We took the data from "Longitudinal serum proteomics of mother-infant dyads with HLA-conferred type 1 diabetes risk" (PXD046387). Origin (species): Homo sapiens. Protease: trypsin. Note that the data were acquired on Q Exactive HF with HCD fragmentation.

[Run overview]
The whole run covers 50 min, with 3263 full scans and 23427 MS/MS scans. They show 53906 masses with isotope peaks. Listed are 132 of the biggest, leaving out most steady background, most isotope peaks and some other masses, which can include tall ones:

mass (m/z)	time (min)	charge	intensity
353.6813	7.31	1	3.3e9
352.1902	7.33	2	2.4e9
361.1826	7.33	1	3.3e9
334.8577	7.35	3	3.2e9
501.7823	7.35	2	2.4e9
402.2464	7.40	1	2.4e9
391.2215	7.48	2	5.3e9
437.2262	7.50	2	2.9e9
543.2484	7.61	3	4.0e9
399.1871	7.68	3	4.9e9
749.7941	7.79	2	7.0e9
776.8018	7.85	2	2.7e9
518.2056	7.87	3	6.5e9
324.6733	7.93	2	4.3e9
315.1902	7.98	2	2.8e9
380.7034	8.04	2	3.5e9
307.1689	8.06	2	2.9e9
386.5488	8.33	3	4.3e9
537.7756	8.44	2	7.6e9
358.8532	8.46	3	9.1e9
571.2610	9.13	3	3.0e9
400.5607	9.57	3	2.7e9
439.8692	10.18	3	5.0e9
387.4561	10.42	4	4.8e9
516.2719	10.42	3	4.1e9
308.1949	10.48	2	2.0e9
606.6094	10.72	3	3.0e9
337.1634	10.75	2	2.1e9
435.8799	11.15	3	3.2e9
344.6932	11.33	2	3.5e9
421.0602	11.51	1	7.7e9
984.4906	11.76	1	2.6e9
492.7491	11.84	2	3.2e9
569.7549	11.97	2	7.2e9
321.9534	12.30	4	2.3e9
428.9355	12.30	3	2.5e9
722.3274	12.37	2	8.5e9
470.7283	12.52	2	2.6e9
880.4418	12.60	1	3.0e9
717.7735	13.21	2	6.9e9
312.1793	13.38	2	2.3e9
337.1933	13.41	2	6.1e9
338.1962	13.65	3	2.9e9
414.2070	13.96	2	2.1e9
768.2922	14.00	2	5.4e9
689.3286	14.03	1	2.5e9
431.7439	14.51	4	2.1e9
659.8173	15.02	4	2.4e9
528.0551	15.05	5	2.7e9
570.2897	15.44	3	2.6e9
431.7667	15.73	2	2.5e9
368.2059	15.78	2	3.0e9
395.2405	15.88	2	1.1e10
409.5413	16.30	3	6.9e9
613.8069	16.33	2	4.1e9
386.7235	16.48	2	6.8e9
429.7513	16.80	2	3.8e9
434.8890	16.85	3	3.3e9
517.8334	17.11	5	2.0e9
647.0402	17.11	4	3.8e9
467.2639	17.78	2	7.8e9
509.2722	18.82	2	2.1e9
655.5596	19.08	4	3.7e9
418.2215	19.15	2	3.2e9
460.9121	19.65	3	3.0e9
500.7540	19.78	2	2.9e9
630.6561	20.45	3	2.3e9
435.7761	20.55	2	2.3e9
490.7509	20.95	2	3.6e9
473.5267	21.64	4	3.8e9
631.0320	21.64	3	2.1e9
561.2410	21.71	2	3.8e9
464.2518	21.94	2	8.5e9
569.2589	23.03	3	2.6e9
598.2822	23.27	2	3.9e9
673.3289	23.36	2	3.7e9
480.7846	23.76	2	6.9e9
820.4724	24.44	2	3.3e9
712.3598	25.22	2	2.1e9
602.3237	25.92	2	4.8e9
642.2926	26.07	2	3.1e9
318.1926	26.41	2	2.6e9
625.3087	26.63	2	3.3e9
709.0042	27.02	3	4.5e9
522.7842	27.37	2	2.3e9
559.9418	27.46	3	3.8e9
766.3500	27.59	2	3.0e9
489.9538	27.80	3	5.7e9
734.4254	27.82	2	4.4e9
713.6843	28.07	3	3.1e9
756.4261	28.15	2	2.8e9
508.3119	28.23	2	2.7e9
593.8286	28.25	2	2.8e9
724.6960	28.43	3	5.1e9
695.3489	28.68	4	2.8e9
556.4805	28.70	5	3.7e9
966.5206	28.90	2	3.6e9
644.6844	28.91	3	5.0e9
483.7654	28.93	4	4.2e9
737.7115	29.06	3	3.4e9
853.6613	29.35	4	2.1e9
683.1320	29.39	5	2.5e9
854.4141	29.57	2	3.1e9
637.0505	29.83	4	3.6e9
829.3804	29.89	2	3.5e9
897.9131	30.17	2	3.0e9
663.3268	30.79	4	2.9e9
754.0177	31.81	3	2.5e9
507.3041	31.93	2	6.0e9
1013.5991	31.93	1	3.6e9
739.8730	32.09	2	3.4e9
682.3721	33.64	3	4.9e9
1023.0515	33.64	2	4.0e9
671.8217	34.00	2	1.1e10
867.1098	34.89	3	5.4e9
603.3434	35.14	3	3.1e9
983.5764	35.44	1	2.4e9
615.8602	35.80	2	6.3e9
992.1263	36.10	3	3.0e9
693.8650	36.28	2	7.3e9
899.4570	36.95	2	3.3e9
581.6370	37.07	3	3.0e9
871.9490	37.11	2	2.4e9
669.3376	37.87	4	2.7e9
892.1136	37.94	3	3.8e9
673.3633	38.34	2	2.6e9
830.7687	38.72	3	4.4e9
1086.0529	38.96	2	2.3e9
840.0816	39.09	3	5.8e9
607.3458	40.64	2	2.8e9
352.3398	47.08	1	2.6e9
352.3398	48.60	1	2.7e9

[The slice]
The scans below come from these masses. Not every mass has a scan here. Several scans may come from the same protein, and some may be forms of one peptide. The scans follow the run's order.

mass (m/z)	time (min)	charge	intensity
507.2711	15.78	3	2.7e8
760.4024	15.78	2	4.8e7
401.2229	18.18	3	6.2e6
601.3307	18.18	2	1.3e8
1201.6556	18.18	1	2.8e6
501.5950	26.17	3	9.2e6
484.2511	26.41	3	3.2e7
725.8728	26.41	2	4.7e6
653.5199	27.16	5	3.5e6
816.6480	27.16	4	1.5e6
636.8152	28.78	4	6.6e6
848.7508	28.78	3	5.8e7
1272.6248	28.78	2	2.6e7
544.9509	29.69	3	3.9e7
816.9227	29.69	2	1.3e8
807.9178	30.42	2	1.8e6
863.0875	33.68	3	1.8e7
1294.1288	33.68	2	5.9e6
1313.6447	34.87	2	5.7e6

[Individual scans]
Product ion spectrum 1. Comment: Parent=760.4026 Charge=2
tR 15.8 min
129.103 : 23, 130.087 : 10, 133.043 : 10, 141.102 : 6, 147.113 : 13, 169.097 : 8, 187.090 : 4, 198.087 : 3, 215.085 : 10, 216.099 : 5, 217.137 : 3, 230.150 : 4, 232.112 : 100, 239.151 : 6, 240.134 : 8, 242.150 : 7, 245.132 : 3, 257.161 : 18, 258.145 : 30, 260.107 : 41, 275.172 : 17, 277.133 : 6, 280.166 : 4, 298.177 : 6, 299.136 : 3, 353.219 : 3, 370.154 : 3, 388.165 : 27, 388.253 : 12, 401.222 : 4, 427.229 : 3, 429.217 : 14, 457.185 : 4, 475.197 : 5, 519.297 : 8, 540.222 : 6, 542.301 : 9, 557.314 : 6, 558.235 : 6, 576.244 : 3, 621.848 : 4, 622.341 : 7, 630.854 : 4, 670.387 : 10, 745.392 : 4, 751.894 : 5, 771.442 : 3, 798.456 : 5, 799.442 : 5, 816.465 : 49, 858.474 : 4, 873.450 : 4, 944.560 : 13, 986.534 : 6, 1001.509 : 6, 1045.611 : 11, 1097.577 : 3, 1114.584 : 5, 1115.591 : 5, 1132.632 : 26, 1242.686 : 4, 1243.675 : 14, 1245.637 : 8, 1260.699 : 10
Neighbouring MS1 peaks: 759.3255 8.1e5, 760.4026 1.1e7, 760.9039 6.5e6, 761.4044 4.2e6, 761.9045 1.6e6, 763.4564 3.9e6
Rank 1: C[+57.0215]VQSTKPSLMIQK
Certainty: 0.99
Interpreted peaks:
| m/z | ion |
|---|---|
| 129.103 | y(1)-18 |
| 130.087 | y(1)-17 |
| 133.043 | a(1) |
| 147.113 | y(1) |
| 198.087 | QS-18 internal |
| 216.099 | QS internal |
| 217.137 | LM-28 internal |
| 230.150 | TK internal |
| 232.112 | a(2) |
| 242.150 | IQ internal |
| 245.132 | LM internal |
| 257.161 | y(2)-18 |
| 258.145 | y(2)-17 |
| 260.107 | b(2) |
| 275.172 | y(2) |
| 280.166 | PSL-18 internal |
| 298.177 | PSL internal |
| 370.154 | b(3)-18 |
| 388.165 | b(3) |
| 388.253 | y(3) |
| 429.217 | PSLM internal |
| 457.185 | b(4)-18 |
| 475.197 | b(4) |
| 519.297 | y(4) |
| 542.301 | PSLMI internal |
| 558.235 | b(5)-18 |
| 576.244 | b(5) |
| 621.848 | y(11)-18^2+ |
| 622.341 | y(11)-17^2+ |
| 630.854 | y(11)^2+ |
| 751.894 | precursor-17^2+ |
| 798.456 | y(7)-18 |
| 799.442 | y(7)-17 |
| 816.465 | y(7) |
| 944.560 | y(8) |
| 1001.509 | b(9) |
| 1045.611 | y(9) |
| 1132.632 | y(10) |
| 1242.686 | y(11)-18 |
| 1243.675 | y(11)-17 |
| 1245.637 | b(11) |
| 1260.699 | y(11) |

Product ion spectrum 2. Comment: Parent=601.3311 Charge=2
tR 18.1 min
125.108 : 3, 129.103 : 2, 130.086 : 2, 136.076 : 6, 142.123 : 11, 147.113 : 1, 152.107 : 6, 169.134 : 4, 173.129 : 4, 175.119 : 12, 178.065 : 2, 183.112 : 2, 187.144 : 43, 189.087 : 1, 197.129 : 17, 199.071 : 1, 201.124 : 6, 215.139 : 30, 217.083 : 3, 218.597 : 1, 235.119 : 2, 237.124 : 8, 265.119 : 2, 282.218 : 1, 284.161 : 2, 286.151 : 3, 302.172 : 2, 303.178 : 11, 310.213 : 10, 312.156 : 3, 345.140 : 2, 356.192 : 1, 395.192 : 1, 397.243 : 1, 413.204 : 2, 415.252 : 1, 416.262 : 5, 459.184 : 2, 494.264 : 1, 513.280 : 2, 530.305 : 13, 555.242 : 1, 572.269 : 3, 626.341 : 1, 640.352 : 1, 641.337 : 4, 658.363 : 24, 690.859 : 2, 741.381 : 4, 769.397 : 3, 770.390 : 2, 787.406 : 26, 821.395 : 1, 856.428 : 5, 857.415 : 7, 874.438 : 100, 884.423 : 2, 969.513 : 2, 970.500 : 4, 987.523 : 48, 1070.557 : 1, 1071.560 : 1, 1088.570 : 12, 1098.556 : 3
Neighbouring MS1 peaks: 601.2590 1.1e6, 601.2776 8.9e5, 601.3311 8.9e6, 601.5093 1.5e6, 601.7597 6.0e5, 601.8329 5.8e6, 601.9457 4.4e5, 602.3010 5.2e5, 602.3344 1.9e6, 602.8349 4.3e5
Rank 1: LTISEQNIQR
Certainty: 0.99
Interpreted peaks:
| m/z | ion |
|---|---|
| 173.129 | IS-28 internal |
| 175.119 | y(1) |
| 183.112 | IS-18 internal |
| 187.144 | a(2) |
| 189.087 | SE-28 internal |
| 197.129 | b(2)-18 |
| 199.071 | SE-18 internal |
| 201.124 | IS internal |
| 215.139 | b(2) |
| 217.083 | SE internal |
| 284.161 | TIS-18 internal |
| 286.151 | y(2)-17 |
| 302.172 | TIS internal |
| 303.178 | y(2) |
| 310.213 | b(3)-18 |
| 345.140 | SEQ internal |
| 356.192 | QNI internal |
| 397.243 | b(4)-18 |
| 415.252 | b(4) |
| 416.262 | y(3) |
| 459.184 | SEQN internal |
| 494.264 | y(8)^2+ |
| 513.280 | y(4)-17 |
| 530.305 | y(4) |
| 641.337 | y(5)-17 |
| 658.363 | y(5) |
| 769.397 | y(6)-18 |
| 787.406 | y(6) |
| 856.428 | y(7)-18 |
| 857.415 | y(7)-17 |
| 874.438 | y(7) |
| 969.513 | y(8)-18 |
| 970.500 | y(8)-17 |
| 987.523 | y(8) |
| 1070.557 | y(9)-18 |
| 1071.560 | y(9)-18 13C |
| 1088.570 | y(9) |

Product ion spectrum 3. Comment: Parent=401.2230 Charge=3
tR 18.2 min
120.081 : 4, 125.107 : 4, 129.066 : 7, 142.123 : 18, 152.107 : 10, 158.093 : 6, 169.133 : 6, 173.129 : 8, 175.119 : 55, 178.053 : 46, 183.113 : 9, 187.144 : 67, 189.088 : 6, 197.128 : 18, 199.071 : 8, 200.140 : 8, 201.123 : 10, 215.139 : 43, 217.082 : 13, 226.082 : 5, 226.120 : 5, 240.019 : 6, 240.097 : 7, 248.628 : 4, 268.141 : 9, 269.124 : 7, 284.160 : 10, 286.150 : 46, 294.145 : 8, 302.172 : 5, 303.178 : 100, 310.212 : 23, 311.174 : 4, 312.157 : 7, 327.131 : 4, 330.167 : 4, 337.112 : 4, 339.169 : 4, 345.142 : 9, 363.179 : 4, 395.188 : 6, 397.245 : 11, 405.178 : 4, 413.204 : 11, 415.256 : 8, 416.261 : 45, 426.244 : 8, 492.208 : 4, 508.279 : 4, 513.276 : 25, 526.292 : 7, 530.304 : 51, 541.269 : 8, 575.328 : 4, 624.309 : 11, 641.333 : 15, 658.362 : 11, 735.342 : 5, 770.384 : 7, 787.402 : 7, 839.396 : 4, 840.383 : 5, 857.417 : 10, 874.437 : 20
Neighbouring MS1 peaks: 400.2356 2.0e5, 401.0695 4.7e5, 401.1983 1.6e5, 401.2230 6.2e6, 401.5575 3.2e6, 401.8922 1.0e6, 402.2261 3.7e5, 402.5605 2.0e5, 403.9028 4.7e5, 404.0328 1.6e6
Same neutral mass as scan 2, at another charge and at about the same time. Shared peaks include scan 2's b(4), y(1), y(2), y(3), y(4), y(5), y(6) and y(7).
Rank 1: LTISEQNIQR
Certainty: 0.99
Interpreted peaks:
| m/z | ion |
|---|---|
| 158.093 | y(1)-17 |
| 173.129 | IS-28 internal |
| 175.119 | y(1) |
| 183.113 | IS-18 internal |
| 187.144 | a(2) |
| 189.088 | SE-28 internal |
| 197.128 | b(2)-18 |
| 199.071 | SE-18 internal |
| 201.123 | IS internal |
| 215.139 | b(2) |
| 217.082 | SE internal |
| 284.160 | TIS-18 internal |
| 286.150 | y(2)-17 |
| 302.172 | TIS internal |
| 303.178 | y(2) |
| 310.212 | b(3)-18 |
| 312.157 | ISE-18 internal |
| 327.131 | SEQ-18 internal |
| 330.167 | ISE internal |
| 345.142 | SEQ internal |
| 397.245 | b(4)-18 |
| 415.256 | b(4) |
| 416.261 | y(3) |
| 513.276 | y(4)-17 |
| 526.292 | b(5)-18 |
| 530.304 | y(4) |
| 641.333 | y(5)-17 |
| 658.362 | y(5) |
| 770.384 | y(6)-17 |
| 787.402 | y(6) |
| 857.417 | y(7)-17 |
| 874.437 | y(7) |

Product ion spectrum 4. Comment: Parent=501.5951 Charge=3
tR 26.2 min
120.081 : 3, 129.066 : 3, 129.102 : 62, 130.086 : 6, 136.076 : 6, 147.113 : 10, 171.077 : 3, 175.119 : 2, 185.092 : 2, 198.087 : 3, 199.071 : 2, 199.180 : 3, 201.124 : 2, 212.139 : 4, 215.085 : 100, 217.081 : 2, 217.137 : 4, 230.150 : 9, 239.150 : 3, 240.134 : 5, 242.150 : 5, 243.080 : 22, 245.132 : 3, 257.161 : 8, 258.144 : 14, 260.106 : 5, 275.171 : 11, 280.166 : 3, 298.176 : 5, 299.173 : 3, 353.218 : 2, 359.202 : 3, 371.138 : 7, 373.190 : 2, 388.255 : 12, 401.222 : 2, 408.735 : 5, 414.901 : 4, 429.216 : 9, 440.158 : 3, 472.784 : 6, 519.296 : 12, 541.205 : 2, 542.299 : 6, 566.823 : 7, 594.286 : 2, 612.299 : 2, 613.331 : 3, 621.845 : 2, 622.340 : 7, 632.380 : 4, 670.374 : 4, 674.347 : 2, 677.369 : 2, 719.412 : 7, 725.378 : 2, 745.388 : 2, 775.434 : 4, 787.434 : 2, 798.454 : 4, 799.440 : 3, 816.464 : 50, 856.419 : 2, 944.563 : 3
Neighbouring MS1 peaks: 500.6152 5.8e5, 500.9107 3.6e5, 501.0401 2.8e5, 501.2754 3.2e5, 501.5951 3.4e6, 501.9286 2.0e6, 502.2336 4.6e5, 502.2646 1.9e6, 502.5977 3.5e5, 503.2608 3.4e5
Relative to scan 1, the neutral mass is about 17.03 Da lighter. Shared peaks include scan 1's y(1), y(2), y(3), y(4), y(7) and y(8). Moved by the same mass: that scan's b(2) to 243.080, b(3) to 371.138.
Rank 1: C[+39.9949]VQSTKPSLMIQK
Certainty: 0.75
Interpreted peaks:
| m/z | ion |
|---|---|
| 129.102 | y(1)-18 |
| 130.086 | y(1)-17 |
| 147.113 | y(1) |
| 185.092 | PS internal |
| 201.124 | SL internal |
| 212.139 | TK-18 internal |
| 215.085 | a(2) |
| 217.137 | LM-28 internal |
| 230.150 | TK internal |
| 242.150 | IQ internal |
| 243.080 | b(2) |
| 245.132 | LM internal |
| 257.161 | y(2)-18 |
| 258.144 | y(2)-17 |
| 275.171 | y(2) |
| 280.166 | PSL-18 internal |
| 298.176 | PSL internal |
| 371.138 | b(3) |
| 373.190 | MIQ internal |
| 388.255 | y(3) |
| 408.735 | y(7)^2+ |
| 429.216 | PSLM internal |
| 440.158 | b(4)-18 |
| 472.784 | y(8)^2+ |
| 519.296 | y(4) |
| 541.205 | b(5)-18 |
| 542.299 | PSLMI internal |
| 566.823 | y(10)^2+ |
| 621.845 | y(11)-18^2+ |
| 622.340 | y(11)-17^2+ |
| 632.380 | y(5) |
| 719.412 | y(6) |
| 798.454 | y(7)-18 |
| 799.440 | y(7)-17 |
| 816.464 | y(7) |
| 944.563 | y(8) |

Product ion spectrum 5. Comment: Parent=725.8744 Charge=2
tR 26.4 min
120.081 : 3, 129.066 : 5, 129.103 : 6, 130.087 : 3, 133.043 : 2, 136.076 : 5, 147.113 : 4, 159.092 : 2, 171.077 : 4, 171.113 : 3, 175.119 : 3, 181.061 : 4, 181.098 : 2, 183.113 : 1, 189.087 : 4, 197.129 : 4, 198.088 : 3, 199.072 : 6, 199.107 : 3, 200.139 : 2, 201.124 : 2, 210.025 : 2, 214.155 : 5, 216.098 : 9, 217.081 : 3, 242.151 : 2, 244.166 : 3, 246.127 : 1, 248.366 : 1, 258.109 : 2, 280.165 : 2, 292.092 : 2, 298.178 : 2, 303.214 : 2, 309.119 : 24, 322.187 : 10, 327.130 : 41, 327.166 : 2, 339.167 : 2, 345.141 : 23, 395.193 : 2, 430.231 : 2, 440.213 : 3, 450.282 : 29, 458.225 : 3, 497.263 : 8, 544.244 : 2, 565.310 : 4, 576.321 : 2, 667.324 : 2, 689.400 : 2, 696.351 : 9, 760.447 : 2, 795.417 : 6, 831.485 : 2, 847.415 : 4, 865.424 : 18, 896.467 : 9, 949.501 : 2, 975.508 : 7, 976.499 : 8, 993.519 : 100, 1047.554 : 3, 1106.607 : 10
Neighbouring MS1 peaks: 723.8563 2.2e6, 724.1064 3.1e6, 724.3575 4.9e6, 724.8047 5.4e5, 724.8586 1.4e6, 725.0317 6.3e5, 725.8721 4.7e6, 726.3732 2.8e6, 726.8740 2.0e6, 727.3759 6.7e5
Rank 1: ESQLPTVMDFRK
Certainty: 0.99
Interpreted peaks:
| m/z | ion |
|---|---|
| 120.081 | Imm-F |
| 129.103 | y(1)-18 |
| 130.087 | y(1)-17 |
| 147.113 | y(1) |
| 171.113 | PT-28 internal |
| 181.098 | PT-18 internal |
| 183.113 | TV-18 internal |
| 189.087 | a(2) |
| 198.088 | SQ-18 internal |
| 199.072 | b(2)-18 |
| 199.107 | PT internal |
| 201.124 | TV internal |
| 214.155 | QL-28 internal |
| 216.098 | SQ internal |
| 217.081 | b(2) |
| 242.151 | QL internal |
| 280.165 | PTV-18 internal |
| 298.178 | PTV internal |
| 303.214 | y(2) |
| 327.130 | b(3)-18 |
| 345.141 | b(3) |
| 430.231 | a(4) |
| 440.213 | b(4)-18 |
| 450.282 | y(3) |
| 458.225 | b(4) |
| 497.263 | y(8)^2+ |
| 544.244 | PTVMD internal |
| 565.310 | y(4) |
| 696.351 | y(5) |
| 795.417 | y(6) |
| 896.467 | y(7) |
| 975.508 | y(8)-18 |
| 976.499 | y(8)-17 |
| 993.519 | y(8) |
| 1106.607 | y(9) |

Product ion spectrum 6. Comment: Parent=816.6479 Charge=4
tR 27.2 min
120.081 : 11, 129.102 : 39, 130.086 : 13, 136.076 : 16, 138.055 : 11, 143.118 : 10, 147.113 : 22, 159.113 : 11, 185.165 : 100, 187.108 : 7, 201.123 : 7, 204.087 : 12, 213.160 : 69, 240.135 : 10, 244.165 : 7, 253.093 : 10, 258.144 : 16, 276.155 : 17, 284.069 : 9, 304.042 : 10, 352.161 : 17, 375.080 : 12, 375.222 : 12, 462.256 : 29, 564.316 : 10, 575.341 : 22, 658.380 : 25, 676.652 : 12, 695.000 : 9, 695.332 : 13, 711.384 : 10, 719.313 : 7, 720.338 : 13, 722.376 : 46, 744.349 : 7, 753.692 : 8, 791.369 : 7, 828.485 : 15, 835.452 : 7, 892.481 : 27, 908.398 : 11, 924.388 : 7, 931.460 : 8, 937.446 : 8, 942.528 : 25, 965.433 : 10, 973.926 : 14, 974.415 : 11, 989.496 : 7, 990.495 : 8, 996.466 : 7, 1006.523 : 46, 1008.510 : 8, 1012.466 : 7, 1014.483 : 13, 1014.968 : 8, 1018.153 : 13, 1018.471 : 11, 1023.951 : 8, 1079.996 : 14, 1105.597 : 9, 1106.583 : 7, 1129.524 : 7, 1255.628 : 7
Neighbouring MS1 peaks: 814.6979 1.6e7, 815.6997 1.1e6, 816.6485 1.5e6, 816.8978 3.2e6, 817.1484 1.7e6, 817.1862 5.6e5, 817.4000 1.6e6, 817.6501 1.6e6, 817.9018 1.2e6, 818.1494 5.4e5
Rank 1: VLVDHFGYTKDDKHEQDMVNGIM[+15.9949]LSVEK
Certainty: 0.99
Interpreted peaks:
| m/z | ion |
|---|---|
| 120.081 | Imm-F |
| 129.102 | y(1)-18 |
| 130.086 | y(1)-17 |
| 136.076 | Imm-Y |
| 147.113 | y(1) |
| 159.113 | SV-28 internal |
| 185.165 | a(2) |
| 187.108 | SV internal |
| 201.123 | LS internal |
| 213.160 | b(2) |
| 253.093 | DH internal |
| 258.144 | y(2)-18 |
| 276.155 | y(2) |
| 352.161 | VDH internal |
| 375.222 | y(3) |
| 462.256 | y(4) |
| 564.316 | b(5) |
| 575.341 | y(5) |
| 658.380 | y(6)-64 |
| 676.652 | b(17)^3+ |
| 711.384 | b(6) |
| 720.338 | b(18)^3+ |
| 722.376 | y(6) |
| 791.369 | b(20)^3+ |
| 828.485 | y(8)-64 |
| 835.452 | y(7) |
| 892.481 | y(8) |
| 931.460 | b(8) |
| 942.528 | y(9)-64 |
| 989.496 | y(9)-17 |
| 990.495 | y(9)-17 13C |
| 1006.523 | y(9) |
| 1014.483 | b(17)^2+ |
| 1079.996 | b(18)^2+ |
| 1105.597 | y(10) |
| 1129.524 | b(19)^2+ |

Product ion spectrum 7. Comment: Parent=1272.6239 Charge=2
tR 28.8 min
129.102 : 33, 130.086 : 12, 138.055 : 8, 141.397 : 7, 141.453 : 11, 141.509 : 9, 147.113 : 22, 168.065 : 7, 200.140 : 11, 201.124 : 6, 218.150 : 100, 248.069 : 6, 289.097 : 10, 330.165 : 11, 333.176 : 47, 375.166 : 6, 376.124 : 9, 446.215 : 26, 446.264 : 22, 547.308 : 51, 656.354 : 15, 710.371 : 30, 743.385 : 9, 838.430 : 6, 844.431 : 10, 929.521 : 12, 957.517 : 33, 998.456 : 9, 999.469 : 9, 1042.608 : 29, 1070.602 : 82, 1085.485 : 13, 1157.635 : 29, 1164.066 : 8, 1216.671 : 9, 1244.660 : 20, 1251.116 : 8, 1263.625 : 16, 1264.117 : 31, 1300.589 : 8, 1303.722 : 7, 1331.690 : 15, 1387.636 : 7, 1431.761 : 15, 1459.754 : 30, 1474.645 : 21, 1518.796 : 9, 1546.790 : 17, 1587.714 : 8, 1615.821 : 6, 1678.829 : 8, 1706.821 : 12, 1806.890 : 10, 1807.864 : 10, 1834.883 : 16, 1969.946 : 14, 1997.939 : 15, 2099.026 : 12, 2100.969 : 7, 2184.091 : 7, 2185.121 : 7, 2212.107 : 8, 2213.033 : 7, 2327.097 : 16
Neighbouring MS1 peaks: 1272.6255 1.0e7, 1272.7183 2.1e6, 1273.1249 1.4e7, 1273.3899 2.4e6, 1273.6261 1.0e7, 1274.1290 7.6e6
Rank 1: GMTRPLSTLISSSQSC[+57.0215]QYTLDAK
Certainty: 0.99
Interpreted peaks:
| m/z | ion |
|---|---|
| 129.102 | y(1)-18 |
| 130.086 | y(1)-17 |
| 147.113 | y(1) |
| 200.140 | y(2)-18 |
| 201.124 | y(2)-17 |
| 218.150 | y(2) |
| 248.069 | SC[+57.0215] internal |
| 289.097 | C[+57.0215]Q internal |
| 330.165 | TLD internal |
| 333.176 | y(3) |
| 446.215 | b(4) |
| 446.264 | y(4) |
| 547.308 | y(5) |
| 656.354 | b(6) |
| 710.371 | y(6) |
| 743.385 | b(7) |
| 838.430 | y(7) |
| 844.431 | b(8) |
| 929.521 | a(9) |
| 957.517 | b(9) |
| 998.456 | y(8) |
| 999.469 | b(18)^2+ |
| 1042.608 | a(10) |
| 1070.602 | b(10) |
| 1085.485 | y(9) |
| 1157.635 | b(11) |
| 1164.066 | b(21)^2+ |
| 1216.671 | a(12) |
| 1244.660 | b(12) |
| 1263.625 | precursor-18^2+ |
| 1264.117 | precursor-17^2+ |
| 1300.589 | y(11) |
| 1331.690 | b(13) |
| 1431.761 | a(14) |
| 1459.754 | b(14) |
| 1474.645 | y(13) |
| 1518.796 | a(15) |
| 1546.790 | b(15) |
| 1587.714 | y(14) |
| 1678.829 | a(16) |
| 1706.821 | b(16) |
| 1806.890 | a(17) |
| 1834.883 | b(17) |
| 1969.946 | a(18) |
| 1997.939 | b(18) |
| 2327.097 | b(21) |

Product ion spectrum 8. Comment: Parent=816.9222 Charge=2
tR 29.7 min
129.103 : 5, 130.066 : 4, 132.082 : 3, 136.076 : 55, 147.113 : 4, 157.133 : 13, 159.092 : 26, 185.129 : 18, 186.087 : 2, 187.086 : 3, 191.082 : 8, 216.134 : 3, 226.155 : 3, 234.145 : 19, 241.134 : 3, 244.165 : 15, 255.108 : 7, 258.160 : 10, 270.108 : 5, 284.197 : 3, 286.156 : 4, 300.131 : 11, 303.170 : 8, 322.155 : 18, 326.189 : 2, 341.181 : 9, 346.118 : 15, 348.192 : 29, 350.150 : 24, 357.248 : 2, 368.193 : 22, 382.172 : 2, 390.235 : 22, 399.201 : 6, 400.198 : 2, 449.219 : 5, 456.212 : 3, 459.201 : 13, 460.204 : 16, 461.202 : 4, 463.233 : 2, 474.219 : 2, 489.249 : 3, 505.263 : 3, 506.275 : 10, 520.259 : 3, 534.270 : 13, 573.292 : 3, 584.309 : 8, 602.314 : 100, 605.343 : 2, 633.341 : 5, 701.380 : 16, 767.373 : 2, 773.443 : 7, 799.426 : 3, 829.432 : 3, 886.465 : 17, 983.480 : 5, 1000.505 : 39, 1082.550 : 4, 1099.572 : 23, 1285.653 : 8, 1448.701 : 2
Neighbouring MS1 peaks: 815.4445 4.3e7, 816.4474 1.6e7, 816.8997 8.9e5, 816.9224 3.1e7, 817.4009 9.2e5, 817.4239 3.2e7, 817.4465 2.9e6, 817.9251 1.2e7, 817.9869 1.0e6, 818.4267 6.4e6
Rank 1: ALYWVNGQVPDGVSK
Certainty: 0.99
Interpreted peaks:
| m/z | ion |
|---|---|
| 129.103 | y(1)-18 |
| 136.076 | Imm-Y |
| 147.113 | y(1) |
| 157.133 | a(2) |
| 159.092 | Imm-W |
| 185.129 | b(2) |
| 186.087 | GQ internal |
| 216.134 | y(2)-18 |
| 234.145 | y(2) |
| 258.160 | WV-28 internal |
| 270.108 | PDG internal |
| 286.156 | WV internal |
| 300.131 | NGQ internal |
| 322.155 | YW-28 internal |
| 348.192 | b(3) |
| 350.150 | YW internal |
| 390.235 | y(4) |
| 399.201 | VNGQ internal |
| 400.198 | WVN internal |
| 449.219 | YWV internal |
| 456.212 | PDGVS internal |
| 463.233 | LYW internal |
| 505.263 | y(5) |
| 506.275 | a(4) |
| 534.270 | b(4) |
| 584.309 | y(6)-18 |
| 602.314 | y(6) |
| 605.343 | a(5) |
| 633.341 | b(5) |
| 701.380 | y(7) |
| 886.465 | y(9) |
| 983.480 | y(10)-17 |
| 1000.505 | y(10) |
| 1082.550 | y(11)-17 |
| 1099.572 | y(11) |
| 1285.653 | y(12) |

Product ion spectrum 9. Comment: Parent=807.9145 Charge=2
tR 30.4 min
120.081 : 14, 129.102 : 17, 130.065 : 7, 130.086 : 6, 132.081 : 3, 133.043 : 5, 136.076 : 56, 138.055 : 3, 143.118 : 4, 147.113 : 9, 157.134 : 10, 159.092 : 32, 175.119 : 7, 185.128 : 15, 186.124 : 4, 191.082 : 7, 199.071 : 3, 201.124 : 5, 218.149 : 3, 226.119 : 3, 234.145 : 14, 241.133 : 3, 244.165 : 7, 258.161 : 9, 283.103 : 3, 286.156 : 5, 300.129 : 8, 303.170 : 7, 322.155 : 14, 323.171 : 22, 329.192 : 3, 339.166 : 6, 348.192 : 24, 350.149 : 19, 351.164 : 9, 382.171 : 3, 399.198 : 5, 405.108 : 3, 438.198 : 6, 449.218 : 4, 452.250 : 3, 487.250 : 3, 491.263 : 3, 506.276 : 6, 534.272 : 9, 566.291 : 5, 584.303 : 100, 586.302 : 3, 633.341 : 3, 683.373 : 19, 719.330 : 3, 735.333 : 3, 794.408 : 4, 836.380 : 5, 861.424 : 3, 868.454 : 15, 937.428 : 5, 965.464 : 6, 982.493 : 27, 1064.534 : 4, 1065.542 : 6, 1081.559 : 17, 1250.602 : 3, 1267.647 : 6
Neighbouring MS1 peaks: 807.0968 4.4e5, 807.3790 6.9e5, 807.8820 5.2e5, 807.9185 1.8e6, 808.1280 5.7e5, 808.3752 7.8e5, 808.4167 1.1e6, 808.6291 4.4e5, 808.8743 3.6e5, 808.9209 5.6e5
Relative to scan 8, this peptide measures about 18.02 Da lighter. Recurring here: scan 8's b(2), b(3), b(4), b(5), y(1) and y(2). Shifted by that mass: that scan's y(5) to 487.250, y(6) to 584.303, y(7) to 683.373, y(9) to 868.454, y(10) to 982.493.
Rank 1: ALYWVNGQVPD[-18.0106]GVSK
Certainty: 0.85
Interpreted peaks:
| m/z | ion |
|---|---|
| 129.102 | y(1)-18 |
| 130.086 | y(1)-17 |
| 136.076 | Imm-Y |
| 147.113 | y(1) |
| 157.134 | a(2) |
| 159.092 | Imm-W |
| 185.128 | b(2) |
| 234.145 | y(2) |
| 258.161 | WV-28 internal |
| 286.156 | WV internal |
| 300.129 | NGQ internal |
| 322.155 | YW-28 internal |
| 348.192 | b(3) |
| 350.149 | YW internal |
| 351.164 | VPD[-18.0106]G internal |
| 399.198 | VNGQ internal |
| 438.198 | PD[-18.0106]GVS internal |
| 449.218 | YWV internal |
| 487.250 | y(5) |
| 506.276 | a(4) |
| 534.272 | b(4) |
| 566.291 | y(6)-18 |
| 584.303 | y(6) |
| 633.341 | b(5) |
| 683.373 | y(7) |
| 794.408 | y(8)-17 |
| 868.454 | y(9) |
| 965.464 | y(10)-17 |
| 982.493 | y(10) |
| 1064.534 | y(11)-17 |
| 1081.559 | y(11) |
| 1267.647 | y(12) |

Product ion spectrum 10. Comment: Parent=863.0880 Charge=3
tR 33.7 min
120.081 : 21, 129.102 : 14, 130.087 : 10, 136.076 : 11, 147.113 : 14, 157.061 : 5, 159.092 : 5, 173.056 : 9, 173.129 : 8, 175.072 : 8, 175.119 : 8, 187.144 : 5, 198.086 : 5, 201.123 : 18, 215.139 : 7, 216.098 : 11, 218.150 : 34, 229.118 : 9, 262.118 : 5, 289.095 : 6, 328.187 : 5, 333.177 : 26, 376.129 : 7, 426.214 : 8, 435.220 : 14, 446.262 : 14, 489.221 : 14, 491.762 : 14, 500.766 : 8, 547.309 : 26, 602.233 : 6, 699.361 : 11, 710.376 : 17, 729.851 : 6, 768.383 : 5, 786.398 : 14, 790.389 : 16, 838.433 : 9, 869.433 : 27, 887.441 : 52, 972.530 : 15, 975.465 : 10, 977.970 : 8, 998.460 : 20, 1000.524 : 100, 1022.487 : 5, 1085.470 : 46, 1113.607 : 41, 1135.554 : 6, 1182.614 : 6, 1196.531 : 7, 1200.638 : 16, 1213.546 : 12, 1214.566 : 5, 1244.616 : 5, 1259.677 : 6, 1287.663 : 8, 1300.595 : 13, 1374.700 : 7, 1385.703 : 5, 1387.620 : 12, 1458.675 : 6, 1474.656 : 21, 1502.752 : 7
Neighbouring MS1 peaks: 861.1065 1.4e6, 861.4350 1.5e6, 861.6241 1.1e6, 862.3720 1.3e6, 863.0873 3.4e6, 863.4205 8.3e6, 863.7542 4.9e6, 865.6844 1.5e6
Relative to scan 7, this peptide measures about 43.01 Da heavier. The peaks in common include that scan's y(3), y(4), y(5), y(6), y(7), y(8), y(11) and y(13). Moved by the same mass: scan 7's b(4) to 489.221, b(6) to 699.361, b(7) to 786.398, b(8) to 887.441, b(9) to 1000.524.
Rank 1: [+43.0058]-GMTRPLSTLISSSQSC[+57.0215]QYTLDAK
Certainty: 0.85
Interpreted peaks:
| m/z | ion |
|---|---|
| 129.102 | y(1)-18 |
| 130.087 | y(1)-17 |
| 136.076 | Imm-Y |
| 147.113 | y(1) |
| 157.061 | SS-18 internal |
| 175.072 | SS internal |
| 187.144 | TL-28 internal |
| 198.086 | SQ-18 internal |
| 201.123 | y(2)-17 |
| 215.139 | TL internal |
| 216.098 | SQ internal |
| 218.150 | y(2) |
| 229.118 | LD internal |
| 289.095 | C[+57.0215]Q internal |
| 333.177 | y(3) |
| 376.129 | QSC[+57.0215] internal |
| 435.220 | b(8)-18^2+ |
| 446.262 | y(4) |
| 489.221 | b(4) |
| 491.762 | b(9)-18^2+ |
| 500.766 | b(9)^2+ |
| 547.309 | y(5) |
| 699.361 | b(6) |
| 710.376 | y(6) |
| 768.383 | b(7)-18 |
| 786.398 | b(7) |
| 838.433 | y(7) |
| 869.433 | b(8)-18 |
| 887.441 | b(8) |
| 972.530 | a(9) |
| 998.460 | y(8) |
| 1000.524 | b(9) |
| 1113.607 | b(10) |
| 1182.614 | b(11)-18 |
| 1196.531 | y(10)-17 |
| 1200.638 | b(11) |
| 1213.546 | y(10) |
| 1259.677 | a(12) |
| 1287.663 | b(12) |
| 1300.595 | y(11) |
| 1374.700 | b(13) |
| 1387.620 | y(12) |
| 1474.656 | y(13) |
| 1502.752 | b(14) |

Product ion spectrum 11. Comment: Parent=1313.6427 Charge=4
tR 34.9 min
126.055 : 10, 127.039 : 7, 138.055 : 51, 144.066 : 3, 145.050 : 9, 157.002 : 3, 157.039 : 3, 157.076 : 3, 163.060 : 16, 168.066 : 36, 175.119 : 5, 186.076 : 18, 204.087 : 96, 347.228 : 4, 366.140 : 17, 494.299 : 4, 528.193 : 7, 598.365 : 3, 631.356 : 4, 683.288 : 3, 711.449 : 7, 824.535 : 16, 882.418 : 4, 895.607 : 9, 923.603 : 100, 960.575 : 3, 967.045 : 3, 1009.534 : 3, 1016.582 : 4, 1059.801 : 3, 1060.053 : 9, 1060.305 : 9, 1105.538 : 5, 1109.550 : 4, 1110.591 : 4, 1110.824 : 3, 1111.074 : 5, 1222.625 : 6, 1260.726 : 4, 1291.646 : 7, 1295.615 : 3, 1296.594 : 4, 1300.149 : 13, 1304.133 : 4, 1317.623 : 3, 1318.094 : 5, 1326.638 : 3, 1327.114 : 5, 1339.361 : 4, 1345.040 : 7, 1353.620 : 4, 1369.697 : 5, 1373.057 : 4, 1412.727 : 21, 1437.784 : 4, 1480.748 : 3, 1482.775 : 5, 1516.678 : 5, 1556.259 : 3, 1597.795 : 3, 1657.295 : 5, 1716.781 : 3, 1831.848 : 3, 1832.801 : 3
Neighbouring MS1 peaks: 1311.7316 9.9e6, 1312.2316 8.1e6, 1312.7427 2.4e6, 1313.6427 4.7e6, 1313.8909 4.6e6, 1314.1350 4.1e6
Rank 1: RGIISALLVPPETEEAKQVLFLDTVYGN[+1216.4229]C[+57.0215]STHFTVK with an M+2 precursor
Certainty: 0.90
Interpreted peaks:
| m/z | ion |
|---|---|
| 138.055 | ox HexNAc fragment |
| 144.066 | ox HexNAc fragment |
| 168.066 | ox HexNAc-2H2O |
| 186.076 | ox HexNAc-H2O |
| 204.087 | ox HexNAc |
| 347.228 | y(3) |
| 366.140 | ox HexHexNAc |
| 494.299 | y(4) |
| 528.193 | ox Hex2HexNAc |
| 598.365 | b(6) |
| 631.356 | y(5) |
| 683.288 | PPETEE internal |
| 711.449 | b(7) |
| 824.535 | b(8) |
| 895.607 | a(9) |
| 923.603 | b(9) |
| 967.045 | b(18)^2+ |
| 1016.582 | b(19)^2+ |
| 1059.801 | Y1^4+ |
| 1060.053 | Y1^4+ 13C |
| 1060.305 | Y1^4+ 13C2 |
| 1110.591 | Y2^4+ |
| 1260.726 | b(23)^2+ |
| 1345.040 | Y0^3+ |
| 1412.727 | Y1^3+ |

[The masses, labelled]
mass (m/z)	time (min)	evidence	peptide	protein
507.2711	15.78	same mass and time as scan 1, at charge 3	C[+57.0215]VQSTKPSLMIQK	APOB
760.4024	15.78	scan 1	C[+57.0215]VQSTKPSLMIQK	APOB
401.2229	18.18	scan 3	LTISEQNIQR	APOB
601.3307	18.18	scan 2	LTISEQNIQR	APOB
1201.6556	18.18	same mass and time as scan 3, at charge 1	LTISEQNIQR	APOB
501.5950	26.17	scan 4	C[+39.9949]VQSTKPSLMIQK (uncertain)	APOB, if the peptide is right
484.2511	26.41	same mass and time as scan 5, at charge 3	ESQLPTVMDFRK	APOB
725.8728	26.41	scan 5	ESQLPTVMDFRK	APOB
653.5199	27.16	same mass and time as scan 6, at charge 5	VLVDHFGYTKDDKHEQDMVNGIM[+15.9949]LSVEK	APOB
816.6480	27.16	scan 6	VLVDHFGYTKDDKHEQDMVNGIM[+15.9949]LSVEK	APOB
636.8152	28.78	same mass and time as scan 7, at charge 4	GMTRPLSTLISSSQSC[+57.0215]QYTLDAK	APOB
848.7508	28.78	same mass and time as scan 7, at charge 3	GMTRPLSTLISSSQSC[+57.0215]QYTLDAK	APOB
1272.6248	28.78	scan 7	GMTRPLSTLISSSQSC[+57.0215]QYTLDAK	APOB
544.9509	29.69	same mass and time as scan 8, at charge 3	ALYWVNGQVPDGVSK	APOB
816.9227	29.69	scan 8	ALYWVNGQVPDGVSK	APOB
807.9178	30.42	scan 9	ALYWVNGQVPD[-18.0106]GVSK	APOB
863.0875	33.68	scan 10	[+43.0058]-GMTRPLSTLISSSQSC[+57.0215]QYTLDAK	APOB
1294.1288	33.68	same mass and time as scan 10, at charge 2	[+43.0058]-GMTRPLSTLISSSQSC[+57.0215]QYTLDAK	APOB
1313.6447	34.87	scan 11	RGIISALLVPPETEEAKQVLFLDTVYGN[+1216.4229]C[+57.0215]STHFTVK with an M+2 precursor	APOB

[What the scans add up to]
- Scans 1, 2, 3, 5, 6, 7, 8, 9, 10 and 11: 7 peptides of Apolipoprotein B-100 (APOB, P04114). These scans cover residues 158-193, 230-252, 335-344, 513-525, 621-632 and 718-760 of its 4563 residues. Scan 4 may belong here too.